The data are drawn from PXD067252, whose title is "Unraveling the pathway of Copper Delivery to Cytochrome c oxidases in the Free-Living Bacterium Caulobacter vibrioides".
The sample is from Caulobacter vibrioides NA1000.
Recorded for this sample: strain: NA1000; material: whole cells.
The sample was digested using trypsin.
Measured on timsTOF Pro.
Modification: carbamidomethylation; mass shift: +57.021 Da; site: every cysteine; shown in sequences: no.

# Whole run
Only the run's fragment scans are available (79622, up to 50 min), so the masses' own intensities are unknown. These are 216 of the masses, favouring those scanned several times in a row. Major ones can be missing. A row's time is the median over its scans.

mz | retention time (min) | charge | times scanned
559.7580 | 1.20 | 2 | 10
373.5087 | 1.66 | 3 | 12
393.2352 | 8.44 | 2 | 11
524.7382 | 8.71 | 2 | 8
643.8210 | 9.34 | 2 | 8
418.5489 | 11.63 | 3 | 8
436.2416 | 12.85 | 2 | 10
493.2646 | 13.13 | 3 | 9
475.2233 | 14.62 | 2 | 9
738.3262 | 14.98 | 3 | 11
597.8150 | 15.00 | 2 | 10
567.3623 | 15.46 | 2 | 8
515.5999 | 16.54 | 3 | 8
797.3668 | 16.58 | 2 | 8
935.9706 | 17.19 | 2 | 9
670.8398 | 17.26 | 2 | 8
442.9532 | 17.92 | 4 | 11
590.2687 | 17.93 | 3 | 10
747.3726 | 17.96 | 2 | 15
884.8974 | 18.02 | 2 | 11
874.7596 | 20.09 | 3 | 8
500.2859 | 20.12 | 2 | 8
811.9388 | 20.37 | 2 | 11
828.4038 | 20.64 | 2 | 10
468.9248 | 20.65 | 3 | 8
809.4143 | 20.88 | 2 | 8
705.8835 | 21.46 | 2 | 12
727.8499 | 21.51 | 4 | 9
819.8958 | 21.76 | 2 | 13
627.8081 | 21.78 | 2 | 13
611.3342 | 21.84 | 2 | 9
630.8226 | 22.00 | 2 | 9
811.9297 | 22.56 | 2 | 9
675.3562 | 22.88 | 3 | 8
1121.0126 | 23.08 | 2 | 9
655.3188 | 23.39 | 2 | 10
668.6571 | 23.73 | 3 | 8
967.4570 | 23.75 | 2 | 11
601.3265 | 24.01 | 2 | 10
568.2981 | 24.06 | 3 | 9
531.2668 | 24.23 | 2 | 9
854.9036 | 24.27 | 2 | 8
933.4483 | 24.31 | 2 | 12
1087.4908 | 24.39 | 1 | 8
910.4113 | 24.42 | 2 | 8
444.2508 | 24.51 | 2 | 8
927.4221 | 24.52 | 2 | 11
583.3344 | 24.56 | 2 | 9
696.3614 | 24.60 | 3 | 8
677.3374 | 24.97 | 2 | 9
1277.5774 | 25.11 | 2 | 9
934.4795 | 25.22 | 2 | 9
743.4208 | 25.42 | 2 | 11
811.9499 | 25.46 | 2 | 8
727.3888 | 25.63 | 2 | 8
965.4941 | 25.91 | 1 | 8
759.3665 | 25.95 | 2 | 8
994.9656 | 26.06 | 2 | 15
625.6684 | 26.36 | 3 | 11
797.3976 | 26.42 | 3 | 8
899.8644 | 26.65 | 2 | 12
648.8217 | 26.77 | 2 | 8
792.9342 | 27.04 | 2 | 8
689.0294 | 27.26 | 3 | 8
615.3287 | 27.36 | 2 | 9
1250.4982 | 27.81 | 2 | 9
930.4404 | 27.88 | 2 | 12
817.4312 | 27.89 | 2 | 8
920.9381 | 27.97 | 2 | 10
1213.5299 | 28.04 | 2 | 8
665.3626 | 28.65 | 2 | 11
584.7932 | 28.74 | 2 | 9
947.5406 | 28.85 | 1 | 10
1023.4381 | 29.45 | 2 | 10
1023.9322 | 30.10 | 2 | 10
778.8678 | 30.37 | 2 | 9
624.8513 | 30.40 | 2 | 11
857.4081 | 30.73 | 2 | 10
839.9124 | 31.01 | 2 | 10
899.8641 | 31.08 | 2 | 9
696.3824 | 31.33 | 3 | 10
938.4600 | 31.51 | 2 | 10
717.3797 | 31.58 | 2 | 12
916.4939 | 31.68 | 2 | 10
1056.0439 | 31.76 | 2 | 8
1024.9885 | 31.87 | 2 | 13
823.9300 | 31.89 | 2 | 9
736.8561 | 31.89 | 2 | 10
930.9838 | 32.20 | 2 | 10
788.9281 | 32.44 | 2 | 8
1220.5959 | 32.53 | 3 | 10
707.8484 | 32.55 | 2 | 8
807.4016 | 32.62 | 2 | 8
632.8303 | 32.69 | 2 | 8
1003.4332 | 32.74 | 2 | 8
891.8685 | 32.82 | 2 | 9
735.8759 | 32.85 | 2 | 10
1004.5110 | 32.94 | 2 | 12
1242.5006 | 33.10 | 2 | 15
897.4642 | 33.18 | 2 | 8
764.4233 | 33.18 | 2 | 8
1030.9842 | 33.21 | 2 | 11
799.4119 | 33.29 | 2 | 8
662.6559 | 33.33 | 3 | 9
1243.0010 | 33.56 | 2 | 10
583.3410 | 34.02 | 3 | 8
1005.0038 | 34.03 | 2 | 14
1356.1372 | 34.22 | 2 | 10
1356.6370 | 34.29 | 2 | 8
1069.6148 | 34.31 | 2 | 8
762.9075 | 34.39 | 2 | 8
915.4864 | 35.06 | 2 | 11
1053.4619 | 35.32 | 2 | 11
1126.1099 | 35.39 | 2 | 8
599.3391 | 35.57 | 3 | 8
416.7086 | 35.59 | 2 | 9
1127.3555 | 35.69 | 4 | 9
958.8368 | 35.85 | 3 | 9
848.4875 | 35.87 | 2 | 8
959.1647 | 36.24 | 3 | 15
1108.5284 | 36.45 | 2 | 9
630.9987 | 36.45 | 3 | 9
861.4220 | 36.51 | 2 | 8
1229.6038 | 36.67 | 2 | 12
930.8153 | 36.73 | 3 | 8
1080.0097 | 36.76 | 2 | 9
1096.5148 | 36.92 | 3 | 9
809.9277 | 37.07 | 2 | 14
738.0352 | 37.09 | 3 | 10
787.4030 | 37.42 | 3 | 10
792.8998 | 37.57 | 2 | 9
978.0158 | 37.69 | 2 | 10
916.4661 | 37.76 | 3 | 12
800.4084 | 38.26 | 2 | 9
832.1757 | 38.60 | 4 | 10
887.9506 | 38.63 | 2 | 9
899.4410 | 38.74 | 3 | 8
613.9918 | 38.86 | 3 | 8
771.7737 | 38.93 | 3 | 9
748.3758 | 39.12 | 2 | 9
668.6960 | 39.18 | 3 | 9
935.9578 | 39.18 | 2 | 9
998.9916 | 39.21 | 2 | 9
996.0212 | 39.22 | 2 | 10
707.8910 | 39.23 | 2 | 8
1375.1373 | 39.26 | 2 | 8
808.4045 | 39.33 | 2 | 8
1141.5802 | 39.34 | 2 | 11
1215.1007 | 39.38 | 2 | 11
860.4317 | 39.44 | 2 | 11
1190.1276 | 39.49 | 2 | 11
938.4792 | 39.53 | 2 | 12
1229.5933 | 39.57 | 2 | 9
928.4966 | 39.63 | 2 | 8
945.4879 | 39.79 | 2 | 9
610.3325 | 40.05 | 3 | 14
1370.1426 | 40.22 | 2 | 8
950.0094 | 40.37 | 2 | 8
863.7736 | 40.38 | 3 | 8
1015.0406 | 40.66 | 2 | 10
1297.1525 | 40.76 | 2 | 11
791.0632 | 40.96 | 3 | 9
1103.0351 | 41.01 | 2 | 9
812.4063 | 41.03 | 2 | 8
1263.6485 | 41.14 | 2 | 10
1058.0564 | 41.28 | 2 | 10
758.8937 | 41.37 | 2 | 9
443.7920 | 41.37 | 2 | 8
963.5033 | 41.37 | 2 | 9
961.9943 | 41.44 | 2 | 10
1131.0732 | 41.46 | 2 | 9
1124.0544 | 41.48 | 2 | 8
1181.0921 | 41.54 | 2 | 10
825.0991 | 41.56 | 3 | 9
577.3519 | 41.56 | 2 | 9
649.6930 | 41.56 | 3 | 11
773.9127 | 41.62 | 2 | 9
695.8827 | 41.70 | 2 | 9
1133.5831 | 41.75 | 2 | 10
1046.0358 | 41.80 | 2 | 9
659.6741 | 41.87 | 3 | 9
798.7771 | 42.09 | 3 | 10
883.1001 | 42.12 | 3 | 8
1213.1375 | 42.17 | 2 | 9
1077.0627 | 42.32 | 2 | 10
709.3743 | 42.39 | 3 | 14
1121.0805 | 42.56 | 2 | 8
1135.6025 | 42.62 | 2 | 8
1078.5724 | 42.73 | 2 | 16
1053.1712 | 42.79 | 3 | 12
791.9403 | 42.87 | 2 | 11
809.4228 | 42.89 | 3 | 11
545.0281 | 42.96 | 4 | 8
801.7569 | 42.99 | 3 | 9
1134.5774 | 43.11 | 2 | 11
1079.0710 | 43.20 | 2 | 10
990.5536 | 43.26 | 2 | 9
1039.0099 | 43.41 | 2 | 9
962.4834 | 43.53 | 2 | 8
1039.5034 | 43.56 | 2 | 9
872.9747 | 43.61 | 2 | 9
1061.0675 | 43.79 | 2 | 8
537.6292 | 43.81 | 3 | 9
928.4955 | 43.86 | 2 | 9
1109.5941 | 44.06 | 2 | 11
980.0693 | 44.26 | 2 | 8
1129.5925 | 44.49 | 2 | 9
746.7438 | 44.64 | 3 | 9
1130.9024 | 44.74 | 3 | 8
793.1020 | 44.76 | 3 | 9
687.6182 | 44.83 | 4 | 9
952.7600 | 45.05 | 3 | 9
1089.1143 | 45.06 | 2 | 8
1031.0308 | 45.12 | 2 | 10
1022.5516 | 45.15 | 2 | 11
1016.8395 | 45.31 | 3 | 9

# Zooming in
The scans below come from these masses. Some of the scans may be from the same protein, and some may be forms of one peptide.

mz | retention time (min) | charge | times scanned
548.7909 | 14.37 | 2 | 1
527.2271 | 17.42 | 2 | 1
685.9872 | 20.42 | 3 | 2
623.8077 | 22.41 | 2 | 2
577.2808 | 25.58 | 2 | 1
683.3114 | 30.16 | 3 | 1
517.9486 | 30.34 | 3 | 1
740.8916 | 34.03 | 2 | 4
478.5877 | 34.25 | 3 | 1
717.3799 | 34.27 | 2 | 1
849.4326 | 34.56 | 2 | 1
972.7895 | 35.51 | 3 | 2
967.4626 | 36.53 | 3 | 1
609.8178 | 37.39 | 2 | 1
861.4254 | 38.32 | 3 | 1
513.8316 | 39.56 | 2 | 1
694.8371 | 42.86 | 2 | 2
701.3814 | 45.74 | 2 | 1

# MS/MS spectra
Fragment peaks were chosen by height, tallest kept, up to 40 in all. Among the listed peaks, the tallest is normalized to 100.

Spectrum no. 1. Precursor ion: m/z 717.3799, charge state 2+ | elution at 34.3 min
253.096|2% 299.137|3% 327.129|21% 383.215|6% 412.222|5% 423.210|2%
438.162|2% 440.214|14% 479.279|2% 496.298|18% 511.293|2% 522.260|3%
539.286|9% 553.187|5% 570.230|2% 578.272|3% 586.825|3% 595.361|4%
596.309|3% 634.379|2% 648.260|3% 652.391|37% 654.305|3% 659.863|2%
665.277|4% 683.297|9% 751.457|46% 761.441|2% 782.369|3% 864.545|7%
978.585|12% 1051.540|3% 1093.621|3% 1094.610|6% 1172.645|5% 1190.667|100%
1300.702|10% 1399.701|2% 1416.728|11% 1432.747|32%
Annotated peaks:
internal-PDN: 327.13
y3: 383.22
b4-18: 438.16
internal-PDNI: 440.21
y4-17: 479.28
y4: 496.30
internal-PDNIV: 539.29
b5-17: 553.19
y11-18^2+: 586.83
y5: 595.36
y6: 652.39
y12^2+: 659.86
b6: 683.30
y7: 751.46
b7: 782.37
y8: 864.55
y9: 978.59
b10: 1051.54
y10: 1093.62
y11-18: 1172.65
y11: 1190.67
y12-18: 1300.70
Suggested sequence: DQPDNIVGVLHAR
Confidence in the match: very high, 99%
Could also be: n/a
Source protein: Magnesium and cobalt efflux protein corB (CCNA_03112, A0A0H3CDZ1)

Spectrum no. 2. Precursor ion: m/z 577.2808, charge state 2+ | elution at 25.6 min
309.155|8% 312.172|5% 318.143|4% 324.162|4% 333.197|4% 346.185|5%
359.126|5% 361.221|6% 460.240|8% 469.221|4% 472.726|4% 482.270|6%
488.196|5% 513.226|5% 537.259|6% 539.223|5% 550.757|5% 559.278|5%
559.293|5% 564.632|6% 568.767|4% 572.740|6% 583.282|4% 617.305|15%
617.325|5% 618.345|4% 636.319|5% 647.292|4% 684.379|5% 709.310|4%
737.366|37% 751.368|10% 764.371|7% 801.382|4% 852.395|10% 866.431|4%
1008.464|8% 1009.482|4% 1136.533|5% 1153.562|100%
Annotated peaks:
b5^2+: 309.16
y5-17^2+: 318.14
y4: 537.26
prec-17^2+: 568.77
b5: 617.31
b6: 764.37
prec: 1153.56
Suggested sequence: TRPFDFQDK
Confidence in the match: moderate, 80%
Could also be: n/a
Source protein: Alpha-glucosidase (CCNA_02368, A0A0H3CAH1), if the peptide is right

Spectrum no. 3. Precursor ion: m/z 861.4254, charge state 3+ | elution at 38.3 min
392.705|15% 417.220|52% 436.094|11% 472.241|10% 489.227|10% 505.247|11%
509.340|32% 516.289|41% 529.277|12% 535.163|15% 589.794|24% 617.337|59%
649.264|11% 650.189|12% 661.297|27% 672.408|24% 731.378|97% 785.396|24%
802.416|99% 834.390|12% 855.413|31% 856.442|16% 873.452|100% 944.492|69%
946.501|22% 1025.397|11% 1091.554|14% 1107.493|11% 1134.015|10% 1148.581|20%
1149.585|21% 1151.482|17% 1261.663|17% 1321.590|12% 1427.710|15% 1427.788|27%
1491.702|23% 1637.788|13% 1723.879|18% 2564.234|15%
Annotated peaks:
y8-18^2+: 392.71
y4: 417.22
internal-DCC: 436.09
b5: 509.34
y5: 516.29
internal-DCCV: 535.16
y6: 617.34
internal-PIYDC: 649.26
b11^2+: 661.30
b6: 672.41
y7: 731.38
y8-17: 785.40
y8: 802.42
b15^2+: 855.41
y9: 873.45
y10: 944.49
y11: 1091.55
b9: 1107.49
y21-17^2+: 1134.02
y12: 1148.58
y12 M+1: 1149.59
y13: 1261.66
b11: 1321.59
b13: 1491.70
Suggested sequence: AVKPIYDCCVDLGFAAANTVGNAR
Confidence in the match: very high, 99%
Could also be: n/a
Source protein: YdcF-like family protein (CCNA_02301, A0A0H3C9H1)

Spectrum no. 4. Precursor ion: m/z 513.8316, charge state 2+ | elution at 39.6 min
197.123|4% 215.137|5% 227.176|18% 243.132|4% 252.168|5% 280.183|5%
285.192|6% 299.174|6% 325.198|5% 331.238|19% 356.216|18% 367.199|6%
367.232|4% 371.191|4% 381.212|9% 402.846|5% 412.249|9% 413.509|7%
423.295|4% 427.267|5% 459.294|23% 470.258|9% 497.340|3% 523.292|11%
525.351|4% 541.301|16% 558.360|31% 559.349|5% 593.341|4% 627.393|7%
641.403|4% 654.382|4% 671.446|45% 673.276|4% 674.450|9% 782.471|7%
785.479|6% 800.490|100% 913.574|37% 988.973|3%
Annotated peaks:
internal-LE-28: 215.14
b2: 227.18
internal-LE: 243.13
internal-VGAA: 299.17
y3: 331.24
b3: 356.22
y5: 459.29
y6: 558.36
y7: 671.45
y8-18: 782.47
y8: 800.49
y9: 913.57
Suggested sequence: LLELVGAAIK
Confidence in the match: very high, 99%
Could also be: n/a
Source protein: ABC transporter permease protein (CCNA_02403, A0A0H3CC01)

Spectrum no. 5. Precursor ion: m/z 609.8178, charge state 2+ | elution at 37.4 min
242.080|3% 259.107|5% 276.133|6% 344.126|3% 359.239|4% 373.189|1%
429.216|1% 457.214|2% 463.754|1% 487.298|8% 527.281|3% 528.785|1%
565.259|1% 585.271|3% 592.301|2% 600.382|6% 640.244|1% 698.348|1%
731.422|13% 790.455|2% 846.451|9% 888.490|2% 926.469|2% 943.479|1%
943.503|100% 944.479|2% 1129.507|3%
Annotated peaks:
b2-17: 259.11
b2: 276.13
internal-PDM: 344.13
y3: 359.24
b3: 373.19
internal-PDML: 457.21
y4: 487.30
y9-18^2+: 527.28
internal-PDMLQ: 585.27
y5: 600.38
y6: 731.42
y7: 846.45
y8-17: 926.47
y8: 943.50
Suggested sequence: FQPDMLQIAR
Confidence in the match: very high, 99%
Could also be: n/a
Source protein: Conserved coiled-coil domain protein (CCNA_03397, A0A0H3CBH5)

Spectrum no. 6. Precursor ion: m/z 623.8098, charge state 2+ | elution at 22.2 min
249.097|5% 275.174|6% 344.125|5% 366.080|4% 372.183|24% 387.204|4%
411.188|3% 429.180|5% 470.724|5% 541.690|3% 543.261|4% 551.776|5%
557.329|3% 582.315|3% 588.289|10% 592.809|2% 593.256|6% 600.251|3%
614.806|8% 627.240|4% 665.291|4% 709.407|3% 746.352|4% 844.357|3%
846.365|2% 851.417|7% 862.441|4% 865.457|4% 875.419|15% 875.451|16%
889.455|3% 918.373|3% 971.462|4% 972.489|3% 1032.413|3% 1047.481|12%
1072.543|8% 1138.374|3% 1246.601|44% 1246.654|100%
Annotated peaks:
y3: 275.17
b4: 372.18
b6: 582.32
y12^2+: 588.29
prec-18^2+: 614.81
y7: 665.29
y9: 875.42
y11: 1047.48
prec: 1246.60
Suggested sequence: AKGDPLSGMDAGK
Confidence in the match: high, 90%
Could also be: n/a
Source protein: Uncharacterized protein (CCNA_03308, A0A0H3CC07)

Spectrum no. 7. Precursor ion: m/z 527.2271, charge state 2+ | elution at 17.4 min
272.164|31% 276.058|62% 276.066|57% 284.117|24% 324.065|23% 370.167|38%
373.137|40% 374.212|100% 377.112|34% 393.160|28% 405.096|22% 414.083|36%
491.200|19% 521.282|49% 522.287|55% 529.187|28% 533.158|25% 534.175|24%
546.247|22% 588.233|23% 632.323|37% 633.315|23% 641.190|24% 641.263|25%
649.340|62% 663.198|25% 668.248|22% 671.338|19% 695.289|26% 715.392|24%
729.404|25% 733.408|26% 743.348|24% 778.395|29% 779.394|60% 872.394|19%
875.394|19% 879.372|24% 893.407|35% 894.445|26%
Annotated peaks:
b2: 276.07
internal-DEQ: 373.14
y4: 374.21
a3: 377.11
y5: 521.28
b4: 533.16
y6-17: 632.32
y6: 649.34
b5-17: 663.20
y7: 778.40
y8-18: 875.39
y8: 893.41
Suggested sequence: CDEQFGAAR
Confidence in the match: very high, 99%
Could also be: n/a
Source protein: Uncharacterized protein (CCNA_03308, A0A0H3CC07)

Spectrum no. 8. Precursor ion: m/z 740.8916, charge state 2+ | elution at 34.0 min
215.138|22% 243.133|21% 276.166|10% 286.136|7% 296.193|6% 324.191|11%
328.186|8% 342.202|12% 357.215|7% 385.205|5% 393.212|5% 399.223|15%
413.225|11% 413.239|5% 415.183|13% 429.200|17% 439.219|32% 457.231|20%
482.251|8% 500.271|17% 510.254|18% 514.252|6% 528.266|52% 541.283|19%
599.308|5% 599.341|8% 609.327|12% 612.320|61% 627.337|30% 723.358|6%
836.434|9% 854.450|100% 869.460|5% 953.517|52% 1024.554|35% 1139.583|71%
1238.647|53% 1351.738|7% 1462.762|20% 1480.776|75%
Annotated peaks:
a2: 215.14
b2: 243.13
y2: 276.17
b3-18: 324.19
internal-LVD: 328.19
b3: 342.20
internal-VDAV: 385.21
internal-LVDA: 399.22
y3: 413.23
internal-AVLE: 413.24
b4-18: 439.22
b4: 457.23
a5: 500.27
b5-18: 510.25
b5: 528.27
y4: 541.28
a6: 599.34
b6-18: 609.33
y5: 612.32
b6: 627.34
y6-18: 723.36
y7-18: 836.43
y7: 854.45
b8: 869.46
y8: 953.52
y9: 1024.55
y10: 1139.58
y11: 1238.65
y12: 1351.74
prec: 1480.78
Suggested sequence: ELVDAVLEAQHTR
Confidence in the match: very high, 99%
Could also be: n/a
Source protein: Magnesium and cobalt efflux protein corB (CCNA_03112, A0A0H3CDZ1)

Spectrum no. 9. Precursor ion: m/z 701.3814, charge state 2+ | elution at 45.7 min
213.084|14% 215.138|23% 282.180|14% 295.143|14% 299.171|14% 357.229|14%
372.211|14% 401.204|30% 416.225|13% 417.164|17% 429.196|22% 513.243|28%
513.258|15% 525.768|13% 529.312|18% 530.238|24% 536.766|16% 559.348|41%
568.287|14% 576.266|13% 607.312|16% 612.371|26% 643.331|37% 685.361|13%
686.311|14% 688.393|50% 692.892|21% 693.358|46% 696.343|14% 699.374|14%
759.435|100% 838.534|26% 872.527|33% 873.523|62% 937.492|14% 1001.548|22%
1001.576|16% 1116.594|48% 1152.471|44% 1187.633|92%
Annotated peaks:
b2: 215.14
y3-18: 357.23
b4: 401.20
internal-LADE: 429.20
b5: 530.24
y5: 559.35
b6: 643.33
y6: 688.39
b7-18: 696.34
y7: 759.44
y8: 872.53
y9: 1001.58
y10: 1116.59
y11: 1187.63
Suggested sequence: TLADEIAELALSR
Confidence in the match: very high, 99%
Could also be: n/a
Source protein: N-acyl-D-glucosamine 2-epimerase (CCNA_03732, A0A0H3CCZ1)

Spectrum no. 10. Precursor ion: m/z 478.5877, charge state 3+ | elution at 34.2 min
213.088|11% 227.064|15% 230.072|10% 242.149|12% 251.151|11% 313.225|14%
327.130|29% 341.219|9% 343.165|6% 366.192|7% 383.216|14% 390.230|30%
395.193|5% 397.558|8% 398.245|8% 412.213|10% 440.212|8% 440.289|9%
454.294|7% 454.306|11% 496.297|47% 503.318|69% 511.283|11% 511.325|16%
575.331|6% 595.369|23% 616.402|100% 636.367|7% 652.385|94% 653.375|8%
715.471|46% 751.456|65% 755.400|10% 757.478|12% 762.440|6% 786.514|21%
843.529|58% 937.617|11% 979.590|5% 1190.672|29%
The same neutral mass as scan 1, at another charge and at about the same time. Shared peaks include that scan's y3, y4, y5, y6, y7 and y11.
Annotated peaks:
b2-17: 227.06
internal-PDN: 327.13
y3-17: 366.19
y3: 383.22
y11^3+: 397.56
internal-PDNI: 440.21
y4: 496.30
y5: 595.37
y6: 652.39
y7: 751.46
y11: 1190.67
Suggested sequence: DQPDNIVGVLHAR
Confidence in the match: very high, 99%
Could also be: n/a
Source protein: Magnesium and cobalt efflux protein corB (CCNA_03112, A0A0H3CDZ1)
Probable second peptide in the scan: LGAVIIGVSK [z=2] - b3 242.15, b4 341.22, b5 454.31, y5 503.32, y6 616.40, y7 715.47, y8 786.51, y9 843.53

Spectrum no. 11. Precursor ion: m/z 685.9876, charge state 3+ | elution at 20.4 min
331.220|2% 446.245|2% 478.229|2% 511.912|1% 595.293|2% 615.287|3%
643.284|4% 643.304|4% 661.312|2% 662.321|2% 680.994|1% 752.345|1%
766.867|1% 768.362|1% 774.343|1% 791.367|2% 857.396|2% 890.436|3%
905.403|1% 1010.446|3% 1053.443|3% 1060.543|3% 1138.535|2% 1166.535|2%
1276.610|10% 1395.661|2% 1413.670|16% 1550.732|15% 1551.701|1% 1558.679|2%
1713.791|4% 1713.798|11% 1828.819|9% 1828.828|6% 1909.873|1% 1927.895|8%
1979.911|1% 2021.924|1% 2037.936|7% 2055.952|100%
Annotated peaks:
y2: 331.22
y3: 446.25
y10^2+: 595.29
a6: 615.29
b6: 643.28
y16^3+: 643.30
y5: 662.32
y13-18^2+: 766.87
y6-17: 774.34
y6: 791.37
y14^2+: 857.40
y7: 890.44
b10: 1053.44
y9: 1060.54
b11: 1166.54
y11: 1276.61
y12-18: 1395.66
y12: 1413.67
y13: 1550.73
y14: 1713.79
y15: 1828.82
y16-18: 1909.87
y16: 1927.90
prec: 2055.95
Suggested sequence: GAVDYHHSEGLVETDDRR
Confidence in the match: very high, 99%
Could also be: n/a
Source protein: Magnesium and cobalt efflux protein corB (CCNA_03112, A0A0H3CDZ1)

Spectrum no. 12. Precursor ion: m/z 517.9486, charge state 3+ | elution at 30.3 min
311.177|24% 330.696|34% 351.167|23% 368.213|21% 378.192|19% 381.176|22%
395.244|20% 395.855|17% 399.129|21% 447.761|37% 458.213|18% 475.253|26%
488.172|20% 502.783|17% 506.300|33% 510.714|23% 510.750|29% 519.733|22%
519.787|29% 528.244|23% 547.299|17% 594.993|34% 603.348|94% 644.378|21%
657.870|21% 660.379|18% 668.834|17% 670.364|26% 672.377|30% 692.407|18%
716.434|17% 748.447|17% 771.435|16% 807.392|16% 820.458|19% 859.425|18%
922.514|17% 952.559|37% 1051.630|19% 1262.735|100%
Annotated peaks:
b9^2+: 475.25
y4: 506.30
y5: 603.35
y8: 952.56
y9: 1051.63
y11: 1262.74
Suggested sequence: AAM[Oxidation]PNVVLHPYPVK
Confidence in the match: high, 90%
Could also be: n/a
Source protein: YdcF-like family protein (CCNA_02301, A0A0H3C9H1)

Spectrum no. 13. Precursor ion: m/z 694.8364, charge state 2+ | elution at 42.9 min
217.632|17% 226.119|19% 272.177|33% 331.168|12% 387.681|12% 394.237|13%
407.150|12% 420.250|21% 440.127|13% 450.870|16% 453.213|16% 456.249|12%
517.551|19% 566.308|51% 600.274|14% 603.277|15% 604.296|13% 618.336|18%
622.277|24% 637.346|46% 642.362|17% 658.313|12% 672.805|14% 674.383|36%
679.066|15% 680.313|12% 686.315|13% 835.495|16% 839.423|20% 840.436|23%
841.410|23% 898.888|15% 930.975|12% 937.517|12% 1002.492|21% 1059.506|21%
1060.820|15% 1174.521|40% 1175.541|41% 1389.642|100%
Annotated peaks:
y4: 566.31
b6-18: 603.28
y5: 637.35
prec-17^2+: 686.32
y7: 839.42
y8: 1002.49
y9: 1059.51
y10: 1174.52
Suggested sequence: TIDGYAMAFFPR
Confidence in the match: very high, 99%
Could also be: n/a
Source protein: Glyoxalase family protein (CCNA_01911, A0A0H3CAM2)

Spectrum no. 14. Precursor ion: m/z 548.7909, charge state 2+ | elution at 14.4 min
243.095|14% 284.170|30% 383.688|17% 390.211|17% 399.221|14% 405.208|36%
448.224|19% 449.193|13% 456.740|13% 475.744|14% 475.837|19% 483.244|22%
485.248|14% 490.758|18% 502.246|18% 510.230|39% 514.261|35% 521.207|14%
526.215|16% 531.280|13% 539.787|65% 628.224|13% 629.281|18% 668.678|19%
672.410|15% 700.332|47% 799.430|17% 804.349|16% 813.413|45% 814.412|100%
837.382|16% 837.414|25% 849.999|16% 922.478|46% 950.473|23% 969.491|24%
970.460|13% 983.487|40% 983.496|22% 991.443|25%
Annotated peaks:
y2: 284.17
y6-18^2+: 390.21
y6^2+: 399.22
y7-17^2+: 448.22
b8^2+: 475.74
y8-18^2+: 483.24
y4-18: 510.23
internal-DLRE: 514.26
prec-18^2+: 539.79
b7: 813.41
a8: 922.48
b8: 950.47
y8: 983.49
Suggested sequence: LADLREDHK
Confidence in the match: high, 95%
Could also be: n/a
Source protein: Conserved coiled-coil domain protein (CCNA_03397, A0A0H3CBH5)

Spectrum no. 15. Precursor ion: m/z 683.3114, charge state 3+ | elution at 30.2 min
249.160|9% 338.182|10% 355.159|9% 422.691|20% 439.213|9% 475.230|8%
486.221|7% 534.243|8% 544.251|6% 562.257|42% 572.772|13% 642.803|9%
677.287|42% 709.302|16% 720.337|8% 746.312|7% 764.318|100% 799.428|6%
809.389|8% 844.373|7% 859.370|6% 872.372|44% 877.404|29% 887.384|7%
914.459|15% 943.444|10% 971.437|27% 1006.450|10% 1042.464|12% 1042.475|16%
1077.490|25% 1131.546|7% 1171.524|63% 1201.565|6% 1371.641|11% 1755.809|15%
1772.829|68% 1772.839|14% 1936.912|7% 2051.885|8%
Annotated peaks:
b3: 338.18
b7^2+: 355.16
y8^2+: 439.21
y4: 475.23
b9^2+: 486.22
y5-18: 544.25
y5: 562.26
b12^2+: 642.80
y6: 677.29
b7: 709.30
y7-18: 746.31
y7: 764.32
a8: 844.37
b8: 872.37
y8: 877.40
a9: 943.44
b9: 971.44
y9: 1006.45
b10: 1042.48
y10: 1077.49
b11: 1171.52
b13: 1371.64
Suggested sequence: THVGPCGYVAEISDSEGNR
Confidence in the match: very high, 99%
Could also be: n/a
Source protein: Glyoxalase family protein (CCNA_01911, A0A0H3CAM2)

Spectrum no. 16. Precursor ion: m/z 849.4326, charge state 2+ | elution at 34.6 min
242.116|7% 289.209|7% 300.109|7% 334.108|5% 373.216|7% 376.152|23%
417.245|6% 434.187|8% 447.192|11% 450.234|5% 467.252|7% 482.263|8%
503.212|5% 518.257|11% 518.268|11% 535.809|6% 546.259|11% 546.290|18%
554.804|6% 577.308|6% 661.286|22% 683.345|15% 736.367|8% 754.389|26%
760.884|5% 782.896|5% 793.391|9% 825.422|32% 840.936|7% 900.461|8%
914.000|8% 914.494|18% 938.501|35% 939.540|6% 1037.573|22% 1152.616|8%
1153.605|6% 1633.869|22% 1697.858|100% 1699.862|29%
Annotated peaks:
internal-DM[Oxidation]A: 334.11
b3: 376.15
y3: 417.25
b4: 447.19
b5-64: 482.26
a5: 518.27
b5: 546.26
y4: 546.29
b6: 661.29
y5: 683.35
y6-18: 736.37
y6: 754.39
y7: 825.42
y8: 938.50
y9: 1037.57
y10: 1152.62
prec: 1697.86
Suggested sequence: LDM[Oxidation]AVDVLAAHEEIR
Confidence in the match: very high, 99%
Could also be: n/a
Source protein: Magnesium and cobalt efflux protein corB (CCNA_03112, A0A0H3CDZ1)

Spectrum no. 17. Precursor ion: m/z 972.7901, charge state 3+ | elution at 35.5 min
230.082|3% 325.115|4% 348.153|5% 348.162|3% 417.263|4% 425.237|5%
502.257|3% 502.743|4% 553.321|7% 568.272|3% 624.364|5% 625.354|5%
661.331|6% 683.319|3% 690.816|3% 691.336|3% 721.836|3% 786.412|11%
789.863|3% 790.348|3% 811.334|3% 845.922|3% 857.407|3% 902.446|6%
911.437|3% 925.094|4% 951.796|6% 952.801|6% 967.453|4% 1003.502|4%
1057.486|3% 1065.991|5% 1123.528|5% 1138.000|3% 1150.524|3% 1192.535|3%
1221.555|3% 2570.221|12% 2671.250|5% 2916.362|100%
Annotated peaks:
b3: 348.16
y8^2+: 502.26
y4: 553.32
y5: 624.36
b7: 786.41
b17-18^2+: 789.86
y7: 902.45
y18^2+: 911.44
y8: 1003.50
y21-17^2+: 1057.49
y21^2+: 1065.99
b23-18^2+: 1138.00
Suggested sequence: VM[Oxidation]TPDLIGHDGASSAAGVSMTDYAHQIR
Confidence in the match: high, 90%
Could also be: n/a
Source protein: Esterase lipase family protein (CCNA_03555, A0A0H3CDN8)

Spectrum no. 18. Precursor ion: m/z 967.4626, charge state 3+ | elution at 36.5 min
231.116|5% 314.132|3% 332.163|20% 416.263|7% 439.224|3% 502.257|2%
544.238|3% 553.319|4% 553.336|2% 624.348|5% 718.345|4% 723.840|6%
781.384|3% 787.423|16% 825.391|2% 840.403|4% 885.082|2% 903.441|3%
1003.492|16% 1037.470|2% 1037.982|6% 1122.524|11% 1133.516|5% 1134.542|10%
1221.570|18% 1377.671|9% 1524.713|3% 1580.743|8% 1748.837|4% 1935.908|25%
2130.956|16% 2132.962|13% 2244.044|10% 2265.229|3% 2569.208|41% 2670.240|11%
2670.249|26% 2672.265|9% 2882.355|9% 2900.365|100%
Against scan 17, the neutral mass is about 15.98 Da lighter. Recurring here: scan 17's y4, y8 and y8^2+.
Annotated peaks:
b2: 231.12
internal-TPD: 314.13
b3: 332.16
y3: 416.26
y8^2+: 502.26
b5: 544.24
y4: 553.32
y5: 624.35
y6: 787.42
b18^2+: 840.40
y8: 1003.49
y20^2+: 1037.47
y22^2+: 1122.52
y9: 1134.54
y10: 1221.57
y12: 1377.67
b17: 1580.74
b19-18: 1748.84
y21: 2130.96
y22: 2244.04
y25: 2569.21
y26: 2670.25
prec: 2900.37
Suggested sequence: VMTPDLIGHDGASSAAGVSMTDYAHQIR
Confidence in the match: very high, 99%
Could also be: n/a
Source protein: Esterase lipase family protein (CCNA_03555, A0A0H3CDN8)

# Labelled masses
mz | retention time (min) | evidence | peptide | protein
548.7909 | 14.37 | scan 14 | LADLREDHK | Conserved coiled-coil domain protein (A0A0H3CBH5)
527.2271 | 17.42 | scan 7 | CDEQFGAAR | Uncharacterized protein (A0A0H3CC07)
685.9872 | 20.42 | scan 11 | GAVDYHHSEGLVETDDRR | Magnesium and cobalt efflux protein corB (A0A0H3CDZ1)
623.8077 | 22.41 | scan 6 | AKGDPLSGMDAGK | Uncharacterized protein (A0A0H3CC07)
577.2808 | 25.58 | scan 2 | TRPFDFQDK (uncertain) | Alpha-glucosidase (A0A0H3CAH1), if the peptide is right
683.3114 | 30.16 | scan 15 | THVGPCGYVAEISDSEGNR | Glyoxalase family protein (A0A0H3CAM2)
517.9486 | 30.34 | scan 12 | AAM[Oxidation]PNVVLHPYPVK | YdcF-like family protein (A0A0H3C9H1)
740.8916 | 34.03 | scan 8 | ELVDAVLEAQHTR | Magnesium and cobalt efflux protein corB (A0A0H3CDZ1)
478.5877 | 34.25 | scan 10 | DQPDNIVGVLHAR | Magnesium and cobalt efflux protein corB (A0A0H3CDZ1)
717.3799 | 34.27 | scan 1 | DQPDNIVGVLHAR | Magnesium and cobalt efflux protein corB (A0A0H3CDZ1)
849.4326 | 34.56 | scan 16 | LDM[Oxidation]AVDVLAAHEEIR | Magnesium and cobalt efflux protein corB (A0A0H3CDZ1)
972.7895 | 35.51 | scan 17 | VM[Oxidation]TPDLIGHDGASSAAGVSMTDYAHQIR | Esterase lipase family protein (A0A0H3CDN8)
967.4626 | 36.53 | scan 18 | VMTPDLIGHDGASSAAGVSMTDYAHQIR | Esterase lipase family protein (A0A0H3CDN8)
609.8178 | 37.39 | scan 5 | FQPDMLQIAR | Conserved coiled-coil domain protein (A0A0H3CBH5)
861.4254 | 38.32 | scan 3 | AVKPIYDCCVDLGFAAANTVGNAR | YdcF-like family protein (A0A0H3C9H1)
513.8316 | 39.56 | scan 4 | LLELVGAAIK | ABC transporter permease protein (A0A0H3CC01)
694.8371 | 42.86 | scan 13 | TIDGYAMAFFPR | Glyoxalase family protein (A0A0H3CAM2)
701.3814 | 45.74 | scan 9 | TLADEIAELALSR | N-acyl-D-glucosamine 2-epimerase (A0A0H3CCZ1)

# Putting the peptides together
- Scans 1, 8, 10, 11 and 16: 4 peptides of Magnesium and cobalt efflux protein corB (CCNA_03112, A0A0H3CDZ1). These scans cover residues 161-193, 227-239 and 245-257 of its 428 residues.
- Scans 3 and 12: 2 peptides of YdcF-like family protein (CCNA_02301, A0A0H3C9H1). These scans cover residues 86-109 and 141-154 of its 205 residues.
- Scans 5 and 14: 2 peptides of Conserved coiled-coil domain protein (CCNA_03397, A0A0H3CBH5). These scans cover residues 21-29 and 42-51 of its 76 residues.
- Scans 6 and 7: 2 peptides of Uncharacterized protein (CCNA_03308, A0A0H3CC07). These scans cover residues 152-173 of its 259 residues.
- Scans 13 and 15: 2 peptides of Glyoxalase family protein (CCNA_01911, A0A0H3CAM2). These scans cover residues 34-45 and 97-115 of its 123 residues.